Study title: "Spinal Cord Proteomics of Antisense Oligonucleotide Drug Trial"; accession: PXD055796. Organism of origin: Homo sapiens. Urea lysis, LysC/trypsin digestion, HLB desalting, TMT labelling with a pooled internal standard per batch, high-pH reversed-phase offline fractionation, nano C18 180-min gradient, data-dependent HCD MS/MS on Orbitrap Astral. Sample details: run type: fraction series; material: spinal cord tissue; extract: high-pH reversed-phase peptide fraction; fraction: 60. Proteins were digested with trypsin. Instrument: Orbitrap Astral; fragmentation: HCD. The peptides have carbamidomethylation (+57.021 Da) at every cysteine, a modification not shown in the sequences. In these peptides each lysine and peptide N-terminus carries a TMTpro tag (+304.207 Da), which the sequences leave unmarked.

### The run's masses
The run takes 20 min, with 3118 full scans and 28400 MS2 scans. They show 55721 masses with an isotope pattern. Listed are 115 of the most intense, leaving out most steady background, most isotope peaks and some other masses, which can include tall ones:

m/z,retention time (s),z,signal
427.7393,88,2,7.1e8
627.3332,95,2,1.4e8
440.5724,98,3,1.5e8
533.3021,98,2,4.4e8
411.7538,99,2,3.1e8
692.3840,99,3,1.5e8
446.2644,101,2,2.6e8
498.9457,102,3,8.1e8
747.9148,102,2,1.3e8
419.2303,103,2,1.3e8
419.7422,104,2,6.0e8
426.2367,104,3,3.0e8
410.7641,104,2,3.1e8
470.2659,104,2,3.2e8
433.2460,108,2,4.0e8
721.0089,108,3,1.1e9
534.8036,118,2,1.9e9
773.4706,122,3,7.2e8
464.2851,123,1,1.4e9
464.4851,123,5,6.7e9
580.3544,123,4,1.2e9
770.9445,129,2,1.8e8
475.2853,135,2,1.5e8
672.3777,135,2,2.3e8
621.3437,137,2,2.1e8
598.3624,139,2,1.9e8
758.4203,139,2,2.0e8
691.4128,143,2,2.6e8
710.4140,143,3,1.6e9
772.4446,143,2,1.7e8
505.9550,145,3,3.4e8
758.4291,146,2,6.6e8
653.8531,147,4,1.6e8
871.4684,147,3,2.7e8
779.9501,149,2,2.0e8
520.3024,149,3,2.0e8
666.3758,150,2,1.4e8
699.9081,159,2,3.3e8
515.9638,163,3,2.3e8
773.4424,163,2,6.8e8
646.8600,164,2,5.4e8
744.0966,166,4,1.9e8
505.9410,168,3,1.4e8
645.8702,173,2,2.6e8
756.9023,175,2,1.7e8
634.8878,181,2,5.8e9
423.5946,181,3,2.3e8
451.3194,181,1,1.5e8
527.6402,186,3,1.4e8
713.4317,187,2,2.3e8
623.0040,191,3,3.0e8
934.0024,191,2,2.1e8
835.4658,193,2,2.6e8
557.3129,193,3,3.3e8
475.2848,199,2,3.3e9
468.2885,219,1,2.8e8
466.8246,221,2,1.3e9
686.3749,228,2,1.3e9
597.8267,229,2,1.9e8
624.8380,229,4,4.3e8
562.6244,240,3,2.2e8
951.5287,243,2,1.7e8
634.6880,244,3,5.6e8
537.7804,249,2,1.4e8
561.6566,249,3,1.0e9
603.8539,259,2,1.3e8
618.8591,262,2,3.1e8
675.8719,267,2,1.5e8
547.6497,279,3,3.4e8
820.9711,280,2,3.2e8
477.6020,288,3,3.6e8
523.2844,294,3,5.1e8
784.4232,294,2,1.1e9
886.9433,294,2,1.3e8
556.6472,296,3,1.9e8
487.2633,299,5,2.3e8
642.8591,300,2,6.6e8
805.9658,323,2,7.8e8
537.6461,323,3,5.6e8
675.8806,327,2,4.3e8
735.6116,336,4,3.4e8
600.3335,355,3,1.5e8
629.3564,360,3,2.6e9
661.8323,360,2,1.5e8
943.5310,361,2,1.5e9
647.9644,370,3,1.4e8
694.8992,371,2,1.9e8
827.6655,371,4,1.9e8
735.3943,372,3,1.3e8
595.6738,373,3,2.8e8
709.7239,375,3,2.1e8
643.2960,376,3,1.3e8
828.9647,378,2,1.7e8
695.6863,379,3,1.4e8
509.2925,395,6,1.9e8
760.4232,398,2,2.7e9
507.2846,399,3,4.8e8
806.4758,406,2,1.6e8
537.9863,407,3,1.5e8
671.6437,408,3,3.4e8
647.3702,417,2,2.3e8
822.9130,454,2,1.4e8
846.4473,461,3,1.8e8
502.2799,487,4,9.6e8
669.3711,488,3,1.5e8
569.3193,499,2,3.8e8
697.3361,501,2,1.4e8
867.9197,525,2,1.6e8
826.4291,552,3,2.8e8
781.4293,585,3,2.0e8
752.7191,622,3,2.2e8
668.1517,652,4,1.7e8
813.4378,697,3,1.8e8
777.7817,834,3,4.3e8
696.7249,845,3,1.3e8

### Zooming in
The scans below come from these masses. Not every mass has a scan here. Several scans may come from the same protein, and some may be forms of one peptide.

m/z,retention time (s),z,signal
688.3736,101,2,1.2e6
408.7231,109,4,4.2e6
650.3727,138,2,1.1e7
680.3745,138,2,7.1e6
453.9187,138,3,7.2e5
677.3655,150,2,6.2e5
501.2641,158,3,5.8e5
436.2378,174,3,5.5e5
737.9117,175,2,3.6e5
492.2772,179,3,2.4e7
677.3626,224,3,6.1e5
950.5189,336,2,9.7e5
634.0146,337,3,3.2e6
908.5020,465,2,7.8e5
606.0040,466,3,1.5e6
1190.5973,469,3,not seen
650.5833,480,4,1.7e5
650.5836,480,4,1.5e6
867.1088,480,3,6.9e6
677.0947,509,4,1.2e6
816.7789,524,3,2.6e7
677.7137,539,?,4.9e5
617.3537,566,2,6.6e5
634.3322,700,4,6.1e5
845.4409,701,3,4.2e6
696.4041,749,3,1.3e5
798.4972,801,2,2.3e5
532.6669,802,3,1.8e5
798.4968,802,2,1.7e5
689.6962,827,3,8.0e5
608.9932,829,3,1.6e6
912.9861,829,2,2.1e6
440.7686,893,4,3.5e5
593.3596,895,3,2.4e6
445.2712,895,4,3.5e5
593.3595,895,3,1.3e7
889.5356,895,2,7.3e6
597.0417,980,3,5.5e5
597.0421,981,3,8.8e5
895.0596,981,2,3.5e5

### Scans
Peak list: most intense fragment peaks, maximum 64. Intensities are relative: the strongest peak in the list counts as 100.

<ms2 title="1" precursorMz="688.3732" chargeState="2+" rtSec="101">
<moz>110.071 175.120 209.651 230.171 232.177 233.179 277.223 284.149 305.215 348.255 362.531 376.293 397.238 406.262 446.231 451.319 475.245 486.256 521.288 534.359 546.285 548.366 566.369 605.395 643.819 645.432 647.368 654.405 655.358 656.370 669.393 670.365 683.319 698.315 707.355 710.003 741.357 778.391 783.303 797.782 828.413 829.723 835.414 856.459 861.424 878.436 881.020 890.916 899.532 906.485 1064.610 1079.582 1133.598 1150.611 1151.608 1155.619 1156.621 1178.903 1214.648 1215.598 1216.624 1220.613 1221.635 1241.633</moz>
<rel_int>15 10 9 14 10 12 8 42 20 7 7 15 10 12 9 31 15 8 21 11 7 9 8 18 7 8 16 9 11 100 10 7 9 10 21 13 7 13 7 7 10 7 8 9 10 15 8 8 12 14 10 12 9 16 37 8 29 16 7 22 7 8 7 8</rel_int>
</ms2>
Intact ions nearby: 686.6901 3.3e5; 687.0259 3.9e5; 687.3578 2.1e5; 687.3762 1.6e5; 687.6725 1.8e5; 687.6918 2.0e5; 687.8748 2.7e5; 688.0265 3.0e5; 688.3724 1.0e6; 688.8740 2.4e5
Call: TDADAM(+15.99)K 0.70; or anything else 0.30
Fragment annotation:
- whole tag, 305.215
- b1, 406.262
- y1, 451.319
- b2, 521.288
- y2-CH4SO, 534.359
- y3-CH4SO, 605.395
- prec-CH4SO++, 656.370
- y3, 669.393
- b4, 707.355
- b5, 778.391
- b6-CH4SO, 861.424
- y6-CH4SO, 906.485

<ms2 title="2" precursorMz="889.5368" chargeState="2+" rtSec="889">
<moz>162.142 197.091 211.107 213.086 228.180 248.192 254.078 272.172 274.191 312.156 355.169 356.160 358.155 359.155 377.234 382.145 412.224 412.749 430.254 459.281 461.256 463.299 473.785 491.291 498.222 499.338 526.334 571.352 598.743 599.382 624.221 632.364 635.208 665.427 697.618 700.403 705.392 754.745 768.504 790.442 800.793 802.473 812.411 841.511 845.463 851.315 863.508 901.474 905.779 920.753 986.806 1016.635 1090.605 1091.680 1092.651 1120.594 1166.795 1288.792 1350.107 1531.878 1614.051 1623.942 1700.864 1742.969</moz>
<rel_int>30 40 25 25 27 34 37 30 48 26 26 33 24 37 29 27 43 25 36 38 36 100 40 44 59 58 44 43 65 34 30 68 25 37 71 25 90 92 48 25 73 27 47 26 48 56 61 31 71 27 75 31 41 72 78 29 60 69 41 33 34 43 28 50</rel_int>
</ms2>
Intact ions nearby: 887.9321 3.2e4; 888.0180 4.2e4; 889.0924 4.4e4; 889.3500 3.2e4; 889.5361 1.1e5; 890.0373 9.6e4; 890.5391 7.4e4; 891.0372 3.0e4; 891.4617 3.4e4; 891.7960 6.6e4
Call: WPVHLLETLLPR 0.90
Fragment annotation:
- y2, 272.172
- y7-NH3++, 412.749
- a1, 463.299
- b1, 491.291
- y5, 599.382
- b11++, 802.473
- y7, 841.511

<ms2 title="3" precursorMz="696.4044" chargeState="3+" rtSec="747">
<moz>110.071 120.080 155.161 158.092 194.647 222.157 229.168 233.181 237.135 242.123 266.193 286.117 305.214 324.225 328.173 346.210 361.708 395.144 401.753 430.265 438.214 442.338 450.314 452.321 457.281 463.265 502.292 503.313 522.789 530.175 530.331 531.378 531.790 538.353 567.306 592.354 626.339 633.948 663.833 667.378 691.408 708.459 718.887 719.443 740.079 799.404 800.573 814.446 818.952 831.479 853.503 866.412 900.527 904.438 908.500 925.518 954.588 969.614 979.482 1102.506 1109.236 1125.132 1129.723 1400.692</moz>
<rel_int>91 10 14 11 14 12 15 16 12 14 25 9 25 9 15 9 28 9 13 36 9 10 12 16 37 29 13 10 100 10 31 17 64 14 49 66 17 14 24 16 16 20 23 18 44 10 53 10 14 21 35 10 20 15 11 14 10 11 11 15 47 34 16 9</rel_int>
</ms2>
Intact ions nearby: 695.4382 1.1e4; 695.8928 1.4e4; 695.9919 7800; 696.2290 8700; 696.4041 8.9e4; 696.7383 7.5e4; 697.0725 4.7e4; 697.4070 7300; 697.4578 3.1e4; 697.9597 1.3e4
Call: LLCFSHAFVGLSK 0.99
Fragment annotation:
- H immonium, 110.071
- F immonium, 120.080
- whole tag, 305.214
- b6-H2O++, 522.789
- b2, 531.378
- b6++, 531.790
- y2, 538.353
- b7++, 567.306
- b3, 691.408
- y4, 708.459
- b10++, 718.887
- b12++, 818.952
- b5, 925.518
- y6, 954.588

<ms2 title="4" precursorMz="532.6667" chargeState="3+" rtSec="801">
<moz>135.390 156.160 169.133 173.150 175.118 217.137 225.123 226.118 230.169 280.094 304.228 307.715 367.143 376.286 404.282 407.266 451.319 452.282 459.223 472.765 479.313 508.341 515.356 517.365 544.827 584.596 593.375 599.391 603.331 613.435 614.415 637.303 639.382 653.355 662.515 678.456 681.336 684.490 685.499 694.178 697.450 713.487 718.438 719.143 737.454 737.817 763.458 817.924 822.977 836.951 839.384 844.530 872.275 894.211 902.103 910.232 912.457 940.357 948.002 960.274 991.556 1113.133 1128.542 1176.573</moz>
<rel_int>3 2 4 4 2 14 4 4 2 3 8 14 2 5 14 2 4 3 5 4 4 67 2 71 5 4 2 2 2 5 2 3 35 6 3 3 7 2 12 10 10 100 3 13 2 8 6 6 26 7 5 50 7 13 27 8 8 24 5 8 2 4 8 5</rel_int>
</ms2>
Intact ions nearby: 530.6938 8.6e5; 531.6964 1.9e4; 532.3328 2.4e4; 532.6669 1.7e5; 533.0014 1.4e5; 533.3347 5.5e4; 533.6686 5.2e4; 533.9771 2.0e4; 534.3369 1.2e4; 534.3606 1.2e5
Call: VIPVMLMGK 0.99
Fragment annotation:
- a1, 376.286
- b1, 404.282
- y1, 451.319
- y2, 508.341
- b2, 517.365
- b3, 614.415
- y3, 639.382
- b4, 713.487
- b5, 844.530

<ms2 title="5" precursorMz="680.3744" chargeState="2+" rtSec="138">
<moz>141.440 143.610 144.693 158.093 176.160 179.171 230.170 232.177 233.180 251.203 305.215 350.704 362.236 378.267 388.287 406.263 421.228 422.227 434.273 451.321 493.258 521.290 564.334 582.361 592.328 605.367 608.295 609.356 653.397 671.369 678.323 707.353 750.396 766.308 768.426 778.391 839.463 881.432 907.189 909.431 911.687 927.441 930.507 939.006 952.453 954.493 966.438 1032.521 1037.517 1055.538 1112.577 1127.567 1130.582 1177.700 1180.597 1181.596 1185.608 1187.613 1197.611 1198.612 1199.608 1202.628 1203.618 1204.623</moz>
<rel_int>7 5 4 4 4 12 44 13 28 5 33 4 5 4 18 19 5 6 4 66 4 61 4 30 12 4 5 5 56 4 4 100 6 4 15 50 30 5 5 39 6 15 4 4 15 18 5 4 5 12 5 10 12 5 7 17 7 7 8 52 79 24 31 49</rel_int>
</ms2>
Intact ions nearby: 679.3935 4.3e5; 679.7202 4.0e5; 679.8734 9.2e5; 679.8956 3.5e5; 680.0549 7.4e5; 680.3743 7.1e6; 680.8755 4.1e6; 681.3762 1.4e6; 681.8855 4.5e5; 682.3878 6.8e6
Call: TDADAMK 0.99
Fragment annotation:
- whole tag, 305.215
- a1, 378.267
- b1, 406.263
- y1, 451.321
- b2, 521.290
- a3, 564.334
- y2, 582.361
- b3, 592.328
- y3, 653.397
- prec-H2O++, 671.369
- b4, 707.353
- a5, 750.396
- y4, 768.426
- b5, 778.391
- y5, 839.463
- a6, 881.432
- b6, 909.431
- y6, 954.493

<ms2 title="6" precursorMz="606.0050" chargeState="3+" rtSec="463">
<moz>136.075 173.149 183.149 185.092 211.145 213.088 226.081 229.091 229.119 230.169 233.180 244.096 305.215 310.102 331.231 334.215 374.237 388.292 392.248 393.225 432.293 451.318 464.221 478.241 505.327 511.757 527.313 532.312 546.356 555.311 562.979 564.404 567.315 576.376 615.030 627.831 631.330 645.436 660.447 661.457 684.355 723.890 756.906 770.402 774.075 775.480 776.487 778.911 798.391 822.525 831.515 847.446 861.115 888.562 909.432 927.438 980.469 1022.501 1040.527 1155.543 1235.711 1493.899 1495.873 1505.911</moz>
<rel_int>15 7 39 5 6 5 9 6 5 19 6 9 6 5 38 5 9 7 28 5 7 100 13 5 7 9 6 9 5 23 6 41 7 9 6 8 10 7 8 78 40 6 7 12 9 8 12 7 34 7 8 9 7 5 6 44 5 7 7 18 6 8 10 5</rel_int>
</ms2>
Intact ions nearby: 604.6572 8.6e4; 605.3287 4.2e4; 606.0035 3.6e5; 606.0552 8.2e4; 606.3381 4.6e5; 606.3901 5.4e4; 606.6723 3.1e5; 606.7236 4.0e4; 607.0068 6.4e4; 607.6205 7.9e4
Call: SYENELDPLK 0.99
Fragment annotation:
- Y immonium, 136.075
- internal PL-CO, 183.149
- internal DP-CO, 185.092
- internal PL, 211.145
- internal DP, 213.088
- internal LD, 229.119
- whole tag, 305.215
- y3++, 331.231
- b1, 392.248
- y1, 451.318
- a2, 527.313
- b2, 555.311
- y2, 564.404
- y3, 661.457
- b3, 684.355
- a4, 770.402
- y4, 776.487
- b4, 798.391
- b5-H2O, 909.432
- b5, 927.438
- b6-H2O, 1022.501
- b6, 1040.527
- b7, 1155.543

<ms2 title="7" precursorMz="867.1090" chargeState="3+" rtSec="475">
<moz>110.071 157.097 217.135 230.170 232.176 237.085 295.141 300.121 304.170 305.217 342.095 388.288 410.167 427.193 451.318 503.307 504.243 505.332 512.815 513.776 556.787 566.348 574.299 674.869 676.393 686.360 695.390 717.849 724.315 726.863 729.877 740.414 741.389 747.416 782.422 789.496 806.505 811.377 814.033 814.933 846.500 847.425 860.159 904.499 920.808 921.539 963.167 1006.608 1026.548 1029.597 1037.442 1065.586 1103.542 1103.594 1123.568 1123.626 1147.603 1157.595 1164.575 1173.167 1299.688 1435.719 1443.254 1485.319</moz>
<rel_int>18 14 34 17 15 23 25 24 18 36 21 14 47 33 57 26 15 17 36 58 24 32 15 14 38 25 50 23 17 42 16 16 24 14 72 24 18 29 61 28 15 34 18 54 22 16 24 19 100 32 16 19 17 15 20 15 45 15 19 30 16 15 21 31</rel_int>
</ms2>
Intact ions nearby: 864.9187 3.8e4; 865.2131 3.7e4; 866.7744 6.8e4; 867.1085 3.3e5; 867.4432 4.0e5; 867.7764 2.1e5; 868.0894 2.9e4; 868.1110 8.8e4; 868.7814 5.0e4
Call: SIGGGIDQDPSQNPFSEDK 0.99
Fragment annotation:
- internal DPS, 300.121
- whole tag, 305.217
- internal PSQN, 427.193
- y1, 451.318
- b2, 505.332
- y6++, 513.776
- y2, 566.348
- b5, 676.393
- y3, 695.390
- y10-H2O++, 717.849
- y10++, 726.863
- y4, 782.422
- b7, 904.499
- y6, 1026.548
- y7-NH3, 1123.568
- b9, 1147.603
- y10-NH3, 1435.719

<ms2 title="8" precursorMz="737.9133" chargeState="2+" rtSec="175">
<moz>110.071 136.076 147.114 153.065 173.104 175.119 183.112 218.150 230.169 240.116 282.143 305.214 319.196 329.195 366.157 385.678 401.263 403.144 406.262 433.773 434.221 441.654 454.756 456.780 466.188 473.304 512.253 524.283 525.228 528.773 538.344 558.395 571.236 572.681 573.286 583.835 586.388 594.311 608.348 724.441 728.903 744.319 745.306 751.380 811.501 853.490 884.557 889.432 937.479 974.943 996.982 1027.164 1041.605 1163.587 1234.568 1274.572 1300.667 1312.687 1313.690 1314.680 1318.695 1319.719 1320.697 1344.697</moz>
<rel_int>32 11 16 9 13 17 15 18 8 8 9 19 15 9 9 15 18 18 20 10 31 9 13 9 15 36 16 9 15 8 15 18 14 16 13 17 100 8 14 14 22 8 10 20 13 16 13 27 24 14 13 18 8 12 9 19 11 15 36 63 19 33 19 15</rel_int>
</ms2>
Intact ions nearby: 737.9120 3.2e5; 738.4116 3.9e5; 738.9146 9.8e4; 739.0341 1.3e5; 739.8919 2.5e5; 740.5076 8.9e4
Call: TSEEVSHILR 0.99
Fragment annotation:
- H immonium, 110.071
- y1, 175.119
- whole tag, 305.214
- b1, 406.262
- b7-H2O++, 528.773
- y4, 538.344
- b8++, 594.311
- y5-NH3, 608.348
- y6, 724.441
- prec-H2O++, 728.903
- b4, 751.380
- y7, 853.490
- b6, 937.479

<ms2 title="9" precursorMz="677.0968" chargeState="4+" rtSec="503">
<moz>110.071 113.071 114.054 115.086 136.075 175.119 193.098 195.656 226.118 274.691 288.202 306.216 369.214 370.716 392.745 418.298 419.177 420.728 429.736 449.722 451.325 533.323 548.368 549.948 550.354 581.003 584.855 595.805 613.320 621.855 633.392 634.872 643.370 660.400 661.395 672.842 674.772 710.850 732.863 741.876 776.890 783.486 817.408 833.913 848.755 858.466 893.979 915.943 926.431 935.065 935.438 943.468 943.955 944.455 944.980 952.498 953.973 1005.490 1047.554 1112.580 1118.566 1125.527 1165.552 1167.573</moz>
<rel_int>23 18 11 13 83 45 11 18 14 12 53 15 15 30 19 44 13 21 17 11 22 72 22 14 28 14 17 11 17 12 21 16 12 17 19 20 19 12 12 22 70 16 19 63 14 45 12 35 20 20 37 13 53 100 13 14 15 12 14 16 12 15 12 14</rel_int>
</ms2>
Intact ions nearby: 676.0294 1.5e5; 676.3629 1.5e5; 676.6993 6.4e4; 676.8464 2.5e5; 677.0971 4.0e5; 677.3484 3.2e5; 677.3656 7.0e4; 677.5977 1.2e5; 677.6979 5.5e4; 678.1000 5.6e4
Call: LDQRGYN(+0.98)AQEYYDRIPELR as its M+1 isotope 0.50; or LDQ(+0.98)RGYNAQEYYDRIPELR as its M+1 isotope 0.35; or anything else 0.15
Fragment annotation (top candidate):
- Y immonium, 136.075
- y1, 175.119
- y2, 288.202
- b1, 418.298
- b2, 533.323
- a3, 633.392
- b3-H2O, 643.370
- b3, 661.395
- y11-NH3++, 732.863
- y12++, 776.890
- y6, 783.486
- y14++, 915.943
- y15-H2O++, 935.438
- y15++, 944.455

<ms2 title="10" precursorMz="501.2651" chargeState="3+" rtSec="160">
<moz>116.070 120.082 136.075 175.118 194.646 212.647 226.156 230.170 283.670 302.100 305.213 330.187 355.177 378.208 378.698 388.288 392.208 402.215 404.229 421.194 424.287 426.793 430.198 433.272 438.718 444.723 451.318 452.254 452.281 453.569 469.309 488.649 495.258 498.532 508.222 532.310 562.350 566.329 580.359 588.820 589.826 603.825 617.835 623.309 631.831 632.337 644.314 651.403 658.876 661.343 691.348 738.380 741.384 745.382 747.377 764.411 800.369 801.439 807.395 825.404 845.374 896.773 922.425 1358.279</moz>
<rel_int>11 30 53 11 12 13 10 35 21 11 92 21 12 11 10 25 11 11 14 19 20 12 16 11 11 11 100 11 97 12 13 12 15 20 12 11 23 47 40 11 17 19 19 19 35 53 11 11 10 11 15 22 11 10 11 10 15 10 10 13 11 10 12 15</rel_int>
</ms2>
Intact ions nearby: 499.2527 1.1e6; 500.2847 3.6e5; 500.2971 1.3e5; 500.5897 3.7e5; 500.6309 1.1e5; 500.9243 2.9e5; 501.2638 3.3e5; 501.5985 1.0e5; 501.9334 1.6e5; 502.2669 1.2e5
Call: FNDGSD(-18.01)EK 0.70; or FNDGS(-18.01)DEK 0.20
The site of the modification is ambiguous.
Fragment annotation (top candidate):
- F immonium, 120.082
- whole tag, 305.213
- y3-H2O++, 330.187
- y5-H2O++, 402.215
- a1, 424.287
- y1, 451.318
- b1, 452.281
- prec-H2O+++, 495.258
- y2-H2O, 562.350
- b2, 566.329
- y2, 580.359
- b4, 738.380
- y4-NH3, 747.377
- y4, 764.411
- b5-H2O, 807.395
- b5, 825.404
- b6, 922.425

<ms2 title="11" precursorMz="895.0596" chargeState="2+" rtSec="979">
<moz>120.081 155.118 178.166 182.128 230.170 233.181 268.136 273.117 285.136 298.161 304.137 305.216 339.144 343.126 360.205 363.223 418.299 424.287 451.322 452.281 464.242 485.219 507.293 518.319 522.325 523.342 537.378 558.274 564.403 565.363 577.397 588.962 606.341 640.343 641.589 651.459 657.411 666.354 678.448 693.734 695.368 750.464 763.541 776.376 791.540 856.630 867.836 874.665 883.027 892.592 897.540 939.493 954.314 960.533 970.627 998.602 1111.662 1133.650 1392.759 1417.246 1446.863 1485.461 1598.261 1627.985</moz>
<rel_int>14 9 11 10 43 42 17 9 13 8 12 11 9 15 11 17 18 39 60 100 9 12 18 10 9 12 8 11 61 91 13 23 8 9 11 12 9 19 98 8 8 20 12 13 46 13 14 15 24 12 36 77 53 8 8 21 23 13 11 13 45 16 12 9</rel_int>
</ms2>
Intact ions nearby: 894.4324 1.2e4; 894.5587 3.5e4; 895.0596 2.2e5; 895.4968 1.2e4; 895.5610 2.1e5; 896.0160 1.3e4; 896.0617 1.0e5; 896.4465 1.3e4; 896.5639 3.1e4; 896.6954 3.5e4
Call: FLLLTFADLK 0.99
Fragment annotation:
- F immonium, 120.081
- whole tag, 305.216
- a1, 424.287
- y1, 451.322
- b1, 452.281
- a2, 537.378
- y2, 564.403
- b2, 565.363
- b3, 678.448
- y4, 750.464
- a4, 763.541
- b4, 791.540
- b5, 892.592
- y5, 897.540
- y6, 998.602
- y7, 1111.662

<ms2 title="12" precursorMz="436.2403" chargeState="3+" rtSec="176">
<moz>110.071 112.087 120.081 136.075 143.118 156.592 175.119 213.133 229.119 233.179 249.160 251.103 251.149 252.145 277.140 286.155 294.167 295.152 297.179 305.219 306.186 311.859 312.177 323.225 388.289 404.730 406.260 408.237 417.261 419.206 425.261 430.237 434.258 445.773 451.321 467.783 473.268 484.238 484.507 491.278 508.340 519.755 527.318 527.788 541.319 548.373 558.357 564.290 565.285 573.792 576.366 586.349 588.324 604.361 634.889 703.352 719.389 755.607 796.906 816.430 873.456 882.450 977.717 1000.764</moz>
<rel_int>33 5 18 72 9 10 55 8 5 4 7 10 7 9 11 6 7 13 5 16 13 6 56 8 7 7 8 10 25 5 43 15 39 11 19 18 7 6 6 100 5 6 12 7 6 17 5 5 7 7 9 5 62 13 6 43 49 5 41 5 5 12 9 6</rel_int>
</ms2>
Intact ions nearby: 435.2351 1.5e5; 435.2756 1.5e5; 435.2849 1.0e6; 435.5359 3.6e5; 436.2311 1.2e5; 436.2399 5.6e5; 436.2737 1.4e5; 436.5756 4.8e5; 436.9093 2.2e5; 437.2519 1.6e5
Call: EGLDYLHR 0.99
Fragment annotation:
- H immonium, 110.071
- R-NH3 immonium, 112.087
- Y immonium, 136.075
- y2++, 156.592
- y1, 175.119
- y3++, 213.133
- internal LD, 229.119
- internal LH, 251.149
- y4-NH3++, 286.155
- y2-H2O, 294.167
- y2-NH3, 295.152
- y2, 312.177
- a1, 406.260
- y3-NH3, 408.237
- y3, 425.261
- prec-H2O+++, 430.237
- b1, 434.258
- b2-H2O, 473.268
- b2, 491.278
- a3, 576.366
- b3-H2O, 586.349
- y4, 588.324
- b3, 604.361
- y5, 703.352
- b4, 719.389
- y6, 816.430
- y7, 873.456
- b5, 882.450

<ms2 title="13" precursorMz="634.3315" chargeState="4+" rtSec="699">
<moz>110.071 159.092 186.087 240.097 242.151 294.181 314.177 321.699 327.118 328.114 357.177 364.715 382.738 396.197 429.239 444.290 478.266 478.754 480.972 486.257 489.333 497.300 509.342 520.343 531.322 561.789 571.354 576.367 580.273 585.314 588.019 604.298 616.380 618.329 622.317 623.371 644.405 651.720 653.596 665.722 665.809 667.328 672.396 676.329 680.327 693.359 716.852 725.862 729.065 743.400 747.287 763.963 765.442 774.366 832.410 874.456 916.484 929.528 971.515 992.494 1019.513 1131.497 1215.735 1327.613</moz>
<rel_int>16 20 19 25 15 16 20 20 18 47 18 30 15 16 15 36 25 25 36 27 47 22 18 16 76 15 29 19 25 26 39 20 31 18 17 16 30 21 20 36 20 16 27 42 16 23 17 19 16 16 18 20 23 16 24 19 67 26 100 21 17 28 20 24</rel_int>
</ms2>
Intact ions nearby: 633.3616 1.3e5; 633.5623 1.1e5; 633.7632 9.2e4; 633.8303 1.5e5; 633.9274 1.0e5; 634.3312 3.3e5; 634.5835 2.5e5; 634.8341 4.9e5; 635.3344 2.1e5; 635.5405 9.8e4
Call: ALSCTAEEQGVLPDDLSGVIR 0.90
Fragment annotation:
- internal PDD, 328.114
- y4, 444.290
- y9++, 486.257
- b2, 489.333
- y5, 531.322
- b3, 576.367
- y6, 644.405
- y8, 874.456
- y9, 971.515
- b7-H2O, 1019.513

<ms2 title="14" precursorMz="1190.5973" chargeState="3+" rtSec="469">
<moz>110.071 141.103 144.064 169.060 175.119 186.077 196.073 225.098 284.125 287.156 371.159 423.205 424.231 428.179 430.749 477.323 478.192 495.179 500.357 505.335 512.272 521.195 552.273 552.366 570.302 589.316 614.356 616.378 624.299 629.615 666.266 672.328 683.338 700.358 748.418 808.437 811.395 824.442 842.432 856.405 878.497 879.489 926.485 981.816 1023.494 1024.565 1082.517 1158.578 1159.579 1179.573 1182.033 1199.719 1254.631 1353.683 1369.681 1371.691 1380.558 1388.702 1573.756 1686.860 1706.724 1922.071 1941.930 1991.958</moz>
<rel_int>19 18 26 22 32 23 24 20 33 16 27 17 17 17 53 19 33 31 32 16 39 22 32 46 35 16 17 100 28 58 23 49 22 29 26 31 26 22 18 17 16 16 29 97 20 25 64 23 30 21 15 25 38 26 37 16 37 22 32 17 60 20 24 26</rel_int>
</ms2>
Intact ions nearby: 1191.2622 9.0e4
Call: no peptide assigned

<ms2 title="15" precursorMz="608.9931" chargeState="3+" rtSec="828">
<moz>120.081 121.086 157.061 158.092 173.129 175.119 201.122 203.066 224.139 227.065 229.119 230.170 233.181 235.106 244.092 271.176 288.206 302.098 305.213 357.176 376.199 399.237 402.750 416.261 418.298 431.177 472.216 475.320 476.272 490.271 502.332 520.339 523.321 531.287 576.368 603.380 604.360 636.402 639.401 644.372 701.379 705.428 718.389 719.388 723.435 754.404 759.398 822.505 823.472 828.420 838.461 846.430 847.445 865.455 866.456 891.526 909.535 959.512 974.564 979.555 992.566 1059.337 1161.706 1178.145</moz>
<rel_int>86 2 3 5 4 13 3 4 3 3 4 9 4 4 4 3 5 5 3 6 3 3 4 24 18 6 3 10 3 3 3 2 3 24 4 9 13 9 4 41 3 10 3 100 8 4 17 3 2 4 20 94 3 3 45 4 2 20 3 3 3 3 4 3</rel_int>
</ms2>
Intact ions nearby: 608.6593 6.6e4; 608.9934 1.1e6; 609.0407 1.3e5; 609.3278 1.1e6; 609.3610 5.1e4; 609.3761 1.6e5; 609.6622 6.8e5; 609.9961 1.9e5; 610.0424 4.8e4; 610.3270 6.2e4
Call: IGEDFISDLDQLR 0.99
Fragment annotation:
- F immonium, 120.081
- y1-NH3, 158.092
- internal IS-CO, 173.129
- y1, 175.119
- internal IS, 201.122
- internal SD, 203.066
- internal DL, 229.119
- internal DQ, 244.092
- y2-NH3, 271.176
- y2, 288.206
- internal GED, 302.098
- whole tag, 305.213
- internal LDQ, 357.176
- y3-NH3, 399.237
- y3, 416.261
- b1, 418.298
- internal SDLD, 431.177
- b2, 475.320
- y4, 531.287
- a3, 576.368
- b3, 604.360
- y5, 644.372
- b4-H2O, 701.379
- b4, 719.388
- y6, 759.398
- y7-H2O, 828.420
- a5, 838.461
- y7, 846.430
- b5, 866.456
- y8, 959.512

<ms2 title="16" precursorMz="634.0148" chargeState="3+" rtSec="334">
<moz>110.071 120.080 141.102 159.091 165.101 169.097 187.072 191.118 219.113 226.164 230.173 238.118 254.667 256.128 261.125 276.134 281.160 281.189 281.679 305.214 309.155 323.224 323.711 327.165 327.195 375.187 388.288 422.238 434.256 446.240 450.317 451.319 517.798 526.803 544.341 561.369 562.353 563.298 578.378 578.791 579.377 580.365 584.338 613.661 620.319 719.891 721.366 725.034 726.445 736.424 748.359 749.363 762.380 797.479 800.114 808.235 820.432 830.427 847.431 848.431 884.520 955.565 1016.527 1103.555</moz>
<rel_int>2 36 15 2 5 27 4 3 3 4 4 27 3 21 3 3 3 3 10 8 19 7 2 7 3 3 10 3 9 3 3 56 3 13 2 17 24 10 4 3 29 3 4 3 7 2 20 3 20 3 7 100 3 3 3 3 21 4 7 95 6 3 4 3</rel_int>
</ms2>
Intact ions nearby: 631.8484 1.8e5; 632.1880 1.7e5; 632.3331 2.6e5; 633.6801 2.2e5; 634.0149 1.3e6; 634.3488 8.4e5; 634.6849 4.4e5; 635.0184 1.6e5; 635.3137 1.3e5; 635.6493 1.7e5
Call: EEGEVPASAFQK 0.99
Fragment annotation:
- F immonium, 120.080
- internal PA-CO, 141.102
- internal PA, 169.097
- internal EG, 187.072
- internal AF-CO, 191.118
- internal AF, 219.113
- y1++, 226.164
- internal PAS-H2O, 238.118
- internal PAS, 256.128
- internal FQ, 276.134
- y2-NH3++, 281.679
- whole tag, 305.214
- internal PASA, 327.165
- b1, 434.256
- y1, 451.319
- y7-H2O++, 517.798
- y7++, 526.803
- y2-H2O, 561.369
- y2-NH3, 562.353
- b2, 563.298
- y2, 579.377
- b3, 620.319
- a4, 721.366
- y3, 726.445
- b4, 749.363
- y4, 797.479
- a5, 820.432
- b5-H2O, 830.427
- b5, 848.431
- y5, 884.520
- b7, 1016.527
- b8, 1103.555

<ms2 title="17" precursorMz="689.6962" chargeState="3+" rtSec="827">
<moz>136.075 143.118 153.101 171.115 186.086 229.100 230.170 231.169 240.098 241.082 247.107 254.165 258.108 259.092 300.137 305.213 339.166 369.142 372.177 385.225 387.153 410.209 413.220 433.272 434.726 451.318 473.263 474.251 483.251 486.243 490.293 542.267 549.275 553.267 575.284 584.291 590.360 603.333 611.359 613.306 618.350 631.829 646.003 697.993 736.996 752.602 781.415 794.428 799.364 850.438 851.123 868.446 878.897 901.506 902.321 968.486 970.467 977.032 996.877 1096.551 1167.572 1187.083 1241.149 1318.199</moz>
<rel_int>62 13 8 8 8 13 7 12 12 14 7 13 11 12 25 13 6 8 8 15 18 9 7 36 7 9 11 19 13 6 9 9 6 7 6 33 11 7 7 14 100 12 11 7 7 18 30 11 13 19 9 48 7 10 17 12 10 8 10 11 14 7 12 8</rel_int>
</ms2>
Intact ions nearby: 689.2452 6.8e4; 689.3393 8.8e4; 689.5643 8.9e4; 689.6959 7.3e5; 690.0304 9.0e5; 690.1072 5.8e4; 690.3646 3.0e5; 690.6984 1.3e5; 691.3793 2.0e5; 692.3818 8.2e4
Call: QGQYSPMAIEEQVAVI 0.99
Fragment annotation:
- Y immonium, 136.075
- y2, 231.169
- internal PMA, 300.137
- whole tag, 305.213
- internal EEQ-H2O, 369.142
- internal IEE, 372.177
- internal EEQ, 387.153
- internal PMAI, 413.220
- b1, 433.272
- b2-NH3, 473.263
- b2, 490.293
- a3, 590.360
- b3, 618.350
- b4, 781.415
- b5-H2O, 850.438
- b5, 868.446
- b7, 1096.551
- b8, 1167.572

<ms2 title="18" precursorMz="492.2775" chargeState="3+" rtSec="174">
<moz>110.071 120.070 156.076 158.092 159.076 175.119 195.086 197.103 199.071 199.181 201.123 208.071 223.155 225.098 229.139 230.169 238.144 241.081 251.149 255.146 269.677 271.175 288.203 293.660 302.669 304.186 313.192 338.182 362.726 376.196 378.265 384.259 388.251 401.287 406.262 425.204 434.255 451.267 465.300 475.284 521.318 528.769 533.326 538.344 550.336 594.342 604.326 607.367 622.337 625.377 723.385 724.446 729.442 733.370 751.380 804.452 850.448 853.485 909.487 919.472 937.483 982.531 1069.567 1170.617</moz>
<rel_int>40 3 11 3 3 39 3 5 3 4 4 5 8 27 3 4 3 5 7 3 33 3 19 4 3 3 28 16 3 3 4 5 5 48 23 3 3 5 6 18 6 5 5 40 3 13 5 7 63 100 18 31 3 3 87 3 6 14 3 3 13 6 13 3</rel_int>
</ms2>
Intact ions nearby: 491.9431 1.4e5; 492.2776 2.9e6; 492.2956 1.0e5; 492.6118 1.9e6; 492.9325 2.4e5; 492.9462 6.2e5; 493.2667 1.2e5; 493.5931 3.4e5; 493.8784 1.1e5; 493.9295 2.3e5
The same neutral mass as scan 8, in a different charge state and at about the same time. The peaks in common include that scan's b1, b4, b6, y1, y4, y6 and y7.
Call: TSEEVSHILR 0.99
Fragment annotation:
- H immonium, 110.071
- y1-NH3, 158.092
- y1, 175.119
- internal SH-CO, 197.103
- internal HI-CO, 223.155
- internal SH, 225.098
- internal HI, 251.149
- y4++, 269.677
- y2-NH3, 271.175
- y2, 288.203
- y5-H2O++, 304.186
- y5++, 313.192
- internal SHI, 338.182
- y6++, 362.726
- a1, 378.265
- y3-NH3, 384.259
- y3, 401.287
- b1, 406.262
- internal SHIL, 451.267
- a2, 465.300
- b2-H2O, 475.284
- y4-NH3, 521.318
- b7-H2O++, 528.769
- y4, 538.344
- a3, 594.342
- b3-H2O, 604.326
- y5-H2O, 607.367
- b3, 622.337
- y5, 625.377
- a4, 723.385
- y6, 724.446
- b4-H2O, 733.370
- b4, 751.380
- b5, 850.448
- y7, 853.485
- a6, 909.487
- b6-H2O, 919.472
- b6, 937.483
- y8, 982.531
- y9, 1069.567

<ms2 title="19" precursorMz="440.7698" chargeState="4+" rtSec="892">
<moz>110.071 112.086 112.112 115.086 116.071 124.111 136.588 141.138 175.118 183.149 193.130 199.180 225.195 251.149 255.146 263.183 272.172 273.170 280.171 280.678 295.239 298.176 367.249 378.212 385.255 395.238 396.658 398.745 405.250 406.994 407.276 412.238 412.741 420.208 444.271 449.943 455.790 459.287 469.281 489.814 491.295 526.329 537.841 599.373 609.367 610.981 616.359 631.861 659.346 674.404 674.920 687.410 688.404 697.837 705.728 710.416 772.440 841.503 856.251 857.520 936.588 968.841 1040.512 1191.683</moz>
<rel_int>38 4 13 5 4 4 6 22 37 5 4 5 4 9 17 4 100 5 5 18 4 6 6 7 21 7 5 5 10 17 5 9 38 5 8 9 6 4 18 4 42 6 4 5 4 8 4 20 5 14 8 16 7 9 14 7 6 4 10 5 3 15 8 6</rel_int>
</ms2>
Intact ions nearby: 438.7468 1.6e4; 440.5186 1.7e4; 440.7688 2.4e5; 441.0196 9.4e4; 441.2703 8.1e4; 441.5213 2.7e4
Call: WPVHLLET(-18.01)LLPR 0.60; or WPVHLLE(-18.01)TLLPR 0.25
The site of the modification is ambiguous.
Fragment annotation (top candidate):
- H immonium, 110.071
- R-NH3 immonium, 112.086
- y2++, 136.588
- y1, 175.118
- y3++, 193.130
- internal HL, 251.149
- y2-NH3, 255.146
- y2, 272.172
- y3, 385.255
- b4++, 412.741
- b5++, 469.281
- b1, 491.295
- b8++, 631.861
- b3, 687.410
- b9++, 688.404
- y6, 710.416
- y8, 936.588

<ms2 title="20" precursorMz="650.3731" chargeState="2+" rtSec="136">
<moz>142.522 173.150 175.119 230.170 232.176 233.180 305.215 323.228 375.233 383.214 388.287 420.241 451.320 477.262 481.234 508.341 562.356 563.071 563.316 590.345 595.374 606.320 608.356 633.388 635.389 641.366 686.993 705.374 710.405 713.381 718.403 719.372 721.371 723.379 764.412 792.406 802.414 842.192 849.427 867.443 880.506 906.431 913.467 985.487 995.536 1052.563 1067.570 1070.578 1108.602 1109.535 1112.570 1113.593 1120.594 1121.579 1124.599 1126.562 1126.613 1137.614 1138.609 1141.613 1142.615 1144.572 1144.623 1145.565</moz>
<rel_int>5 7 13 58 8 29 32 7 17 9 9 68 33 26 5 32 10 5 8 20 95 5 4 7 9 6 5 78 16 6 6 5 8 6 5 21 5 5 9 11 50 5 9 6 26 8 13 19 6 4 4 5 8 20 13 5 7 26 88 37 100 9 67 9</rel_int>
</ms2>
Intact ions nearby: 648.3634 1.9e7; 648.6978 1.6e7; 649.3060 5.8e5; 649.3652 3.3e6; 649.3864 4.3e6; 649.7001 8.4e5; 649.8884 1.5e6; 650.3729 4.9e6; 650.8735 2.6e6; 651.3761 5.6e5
Call: DGLDSGK 0.99
Fragment annotation:
- whole tag, 305.215
- b1, 420.241
- y1, 451.320
- b2, 477.262
- y2, 508.341
- a3, 562.356
- b3, 590.345
- y3, 595.374
- prec-H2O++, 641.366
- b4, 705.374
- y4, 710.405
- a5, 764.412
- b5, 792.406
- b6, 849.427
- y6, 880.506

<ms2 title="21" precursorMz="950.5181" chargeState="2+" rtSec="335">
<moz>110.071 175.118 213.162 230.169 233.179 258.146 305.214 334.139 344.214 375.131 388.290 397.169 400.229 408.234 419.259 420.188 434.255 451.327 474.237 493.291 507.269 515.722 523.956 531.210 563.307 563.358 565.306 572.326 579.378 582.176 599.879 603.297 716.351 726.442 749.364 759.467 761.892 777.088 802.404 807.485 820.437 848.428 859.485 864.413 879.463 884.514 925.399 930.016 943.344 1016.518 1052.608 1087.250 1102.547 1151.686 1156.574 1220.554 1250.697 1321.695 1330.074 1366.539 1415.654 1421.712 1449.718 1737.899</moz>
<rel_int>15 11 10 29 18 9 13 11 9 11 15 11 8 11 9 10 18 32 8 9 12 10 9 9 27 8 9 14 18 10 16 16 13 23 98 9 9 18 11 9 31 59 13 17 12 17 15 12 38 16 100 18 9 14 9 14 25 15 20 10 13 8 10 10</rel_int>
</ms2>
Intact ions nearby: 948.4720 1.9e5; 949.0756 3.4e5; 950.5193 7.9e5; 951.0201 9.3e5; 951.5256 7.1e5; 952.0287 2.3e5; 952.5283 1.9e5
The same neutral mass as scan 16, at another charge and at about the same time. Shared peaks include that scan's b2, b4, b5, b7, y1, y2, y3 and y5.
Call: EEGEVPASAFQK 0.99
Fragment annotation:
- whole tag, 305.214
- b1, 434.255
- y1, 451.327
- internal PASAF, 474.237
- b2, 563.307
- y2, 579.378
- y3, 726.442
- b4, 749.364
- a5, 820.437
- b5, 848.428
- y5, 884.514
- b7, 1016.518
- y7, 1052.608
- y8, 1151.686
- b9-H2O, 1156.574
- b11, 1449.718

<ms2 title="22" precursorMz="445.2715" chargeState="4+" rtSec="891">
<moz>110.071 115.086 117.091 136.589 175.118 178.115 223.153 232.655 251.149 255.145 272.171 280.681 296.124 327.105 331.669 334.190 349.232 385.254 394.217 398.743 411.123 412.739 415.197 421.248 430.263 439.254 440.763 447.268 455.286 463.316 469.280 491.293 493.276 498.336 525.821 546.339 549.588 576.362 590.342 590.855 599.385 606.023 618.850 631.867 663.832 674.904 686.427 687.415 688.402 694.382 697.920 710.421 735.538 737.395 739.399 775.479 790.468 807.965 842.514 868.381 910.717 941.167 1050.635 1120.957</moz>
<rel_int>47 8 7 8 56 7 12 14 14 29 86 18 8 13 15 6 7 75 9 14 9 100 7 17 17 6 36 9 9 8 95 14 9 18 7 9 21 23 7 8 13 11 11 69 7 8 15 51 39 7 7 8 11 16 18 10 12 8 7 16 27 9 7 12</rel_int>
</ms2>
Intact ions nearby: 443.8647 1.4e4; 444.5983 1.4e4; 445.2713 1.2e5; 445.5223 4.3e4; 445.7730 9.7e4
Same neutral mass as scan 2, in a different charge state and at about the same time. Recurring here: scan 2's b1, y2 and y5.
Call: WPVHLLETLLPR 0.99
Fragment annotation:
- H immonium, 110.071
- y2++, 136.589
- y1, 175.118
- internal HL-CO, 223.153
- internal HL, 251.149
- y2-NH3, 255.145
- y2, 272.171
- y3, 385.254
- b4++, 412.739
- prec-H2O++++, 440.763
- internal PVHL, 447.268
- b5++, 469.280
- b1, 491.293
- internal HLLE, 493.276
- y4, 498.336
- b6++, 525.821
- b7++, 590.342
- y5, 599.385
- b8-H2O++, 631.867
- b3, 687.415
- b9-H2O++, 688.402
- y6-H2O, 710.421
- b6, 1050.635

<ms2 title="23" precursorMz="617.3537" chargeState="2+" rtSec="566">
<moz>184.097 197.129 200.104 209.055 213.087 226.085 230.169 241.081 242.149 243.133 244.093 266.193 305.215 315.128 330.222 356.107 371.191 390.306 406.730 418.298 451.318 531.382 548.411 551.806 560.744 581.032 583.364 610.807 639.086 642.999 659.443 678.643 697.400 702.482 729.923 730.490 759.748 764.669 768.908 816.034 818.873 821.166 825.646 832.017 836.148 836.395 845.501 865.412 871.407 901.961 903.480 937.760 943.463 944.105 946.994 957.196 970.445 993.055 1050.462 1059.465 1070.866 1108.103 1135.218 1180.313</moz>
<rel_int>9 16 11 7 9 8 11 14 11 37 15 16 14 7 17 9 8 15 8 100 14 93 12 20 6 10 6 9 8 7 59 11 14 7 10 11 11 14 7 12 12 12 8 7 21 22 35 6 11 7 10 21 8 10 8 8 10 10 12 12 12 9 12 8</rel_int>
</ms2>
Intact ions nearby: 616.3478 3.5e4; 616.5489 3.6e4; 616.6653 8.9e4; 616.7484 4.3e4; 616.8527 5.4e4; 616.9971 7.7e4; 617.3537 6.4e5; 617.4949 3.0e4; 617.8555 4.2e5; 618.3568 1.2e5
Call: ILQADQEL 0.95
Fragment annotation:
- y2-H2O, 243.133
- whole tag, 305.215
- internal QAD, 315.128
- y3-H2O, 371.191
- a1, 390.306
- b1, 418.298
- b2, 531.382
- b3, 659.443
- a4, 702.482
- b4, 730.490
- b5, 845.501

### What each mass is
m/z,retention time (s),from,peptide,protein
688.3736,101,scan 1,TDADAM(+15.99)K (uncertain),"ATP5F1A, if the peptide is right"
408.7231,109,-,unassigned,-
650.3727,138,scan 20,DGLDSGK,PEBP1
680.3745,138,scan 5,TDADAMK,ATP5F1A
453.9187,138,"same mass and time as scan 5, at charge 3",TDADAMK,ATP5F1A
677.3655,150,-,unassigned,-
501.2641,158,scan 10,FNDGSD(-18.01)EK (site uncertain),ATP5F1A
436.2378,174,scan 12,EGLDYLHR,STK39
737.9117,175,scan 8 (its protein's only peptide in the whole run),TSEEVSHILR,D2HGDH (rests on one peptide)
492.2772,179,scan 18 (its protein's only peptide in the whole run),TSEEVSHILR,D2HGDH (rests on one peptide)
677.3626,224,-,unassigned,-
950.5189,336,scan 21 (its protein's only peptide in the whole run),EEGEVPASAFQK,CAVIN3 (rests on one peptide)
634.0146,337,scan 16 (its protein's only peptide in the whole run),EEGEVPASAFQK,CAVIN3 (rests on one peptide)
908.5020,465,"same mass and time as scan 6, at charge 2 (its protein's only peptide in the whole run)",SYENELDPLK,RAD50 (rests on one peptide)
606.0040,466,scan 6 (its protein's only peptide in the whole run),SYENELDPLK,RAD50 (rests on one peptide)
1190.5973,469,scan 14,unassigned,-
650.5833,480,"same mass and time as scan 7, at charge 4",SIGGGIDQDPSQNPFSEDK,TAX1BP3
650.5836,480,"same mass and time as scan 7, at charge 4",SIGGGIDQDPSQNPFSEDK,TAX1BP3
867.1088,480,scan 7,SIGGGIDQDPSQNPFSEDK,TAX1BP3
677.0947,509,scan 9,LDQRGYN(+0.98)AQEYYDRIPELR as its M+1 isotope (uncertain),PYGM
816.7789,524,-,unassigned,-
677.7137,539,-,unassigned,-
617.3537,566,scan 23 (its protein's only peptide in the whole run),ILQADQEL,APOL1 (rests on one peptide)
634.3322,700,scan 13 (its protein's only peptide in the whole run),ALSCTAEEQGVLPDDLSGVIR,GNAI2 (rests on one peptide)
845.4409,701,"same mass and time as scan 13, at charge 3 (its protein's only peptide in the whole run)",ALSCTAEEQGVLPDDLSGVIR,GNAI2 (rests on one peptide)
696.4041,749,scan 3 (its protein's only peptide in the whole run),LLCFSHAFVGLSK,POMGNT2 (rests on one peptide)
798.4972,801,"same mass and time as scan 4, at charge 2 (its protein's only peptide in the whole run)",VIPVMLMGK,SLC35B2 (rests on one peptide)
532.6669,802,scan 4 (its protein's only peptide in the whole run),VIPVMLMGK,SLC35B2 (rests on one peptide)
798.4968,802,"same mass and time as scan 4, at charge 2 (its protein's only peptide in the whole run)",VIPVMLMGK,SLC35B2 (rests on one peptide)
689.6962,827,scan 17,QGQYSPMAIEEQVAVI,ATP5F1A
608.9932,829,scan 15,IGEDFISDLDQLR,PYGM
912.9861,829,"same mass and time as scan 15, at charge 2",IGEDFISDLDQLR,PYGM
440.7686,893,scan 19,WPVHLLET(-18.01)LLPR (site uncertain),PYGM
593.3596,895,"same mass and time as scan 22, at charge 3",WPVHLLETLLPR,PYGM
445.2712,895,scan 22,WPVHLLETLLPR,PYGM
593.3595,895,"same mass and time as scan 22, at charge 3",WPVHLLETLLPR,PYGM
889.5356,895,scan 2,WPVHLLETLLPR,PYGM
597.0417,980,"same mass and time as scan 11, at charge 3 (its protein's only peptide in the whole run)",FLLLTFADLK,ATG7 (rests on one peptide)
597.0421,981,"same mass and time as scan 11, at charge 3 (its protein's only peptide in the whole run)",FLLLTFADLK,ATG7 (rests on one peptide)
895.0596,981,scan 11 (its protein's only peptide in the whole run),FLLLTFADLK,ATG7 (rests on one peptide)

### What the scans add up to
- Scans 2, 9, 15, 19 and 22: 3 peptides of Glycogen phosphorylase, muscle form (PYGM, P11217). These scans cover residues 388-399, 508-520 and 722-740 of its 842 residues.
- Scans 5, 10 and 17: 3 peptides of ATP synthase F(1) complex subunit alpha, mitochondrial (ATP5F1A, P25705). These scans cover residues 232-239, 264-270 and 473-488 of its 553 residues. Scan 1 may belong here too.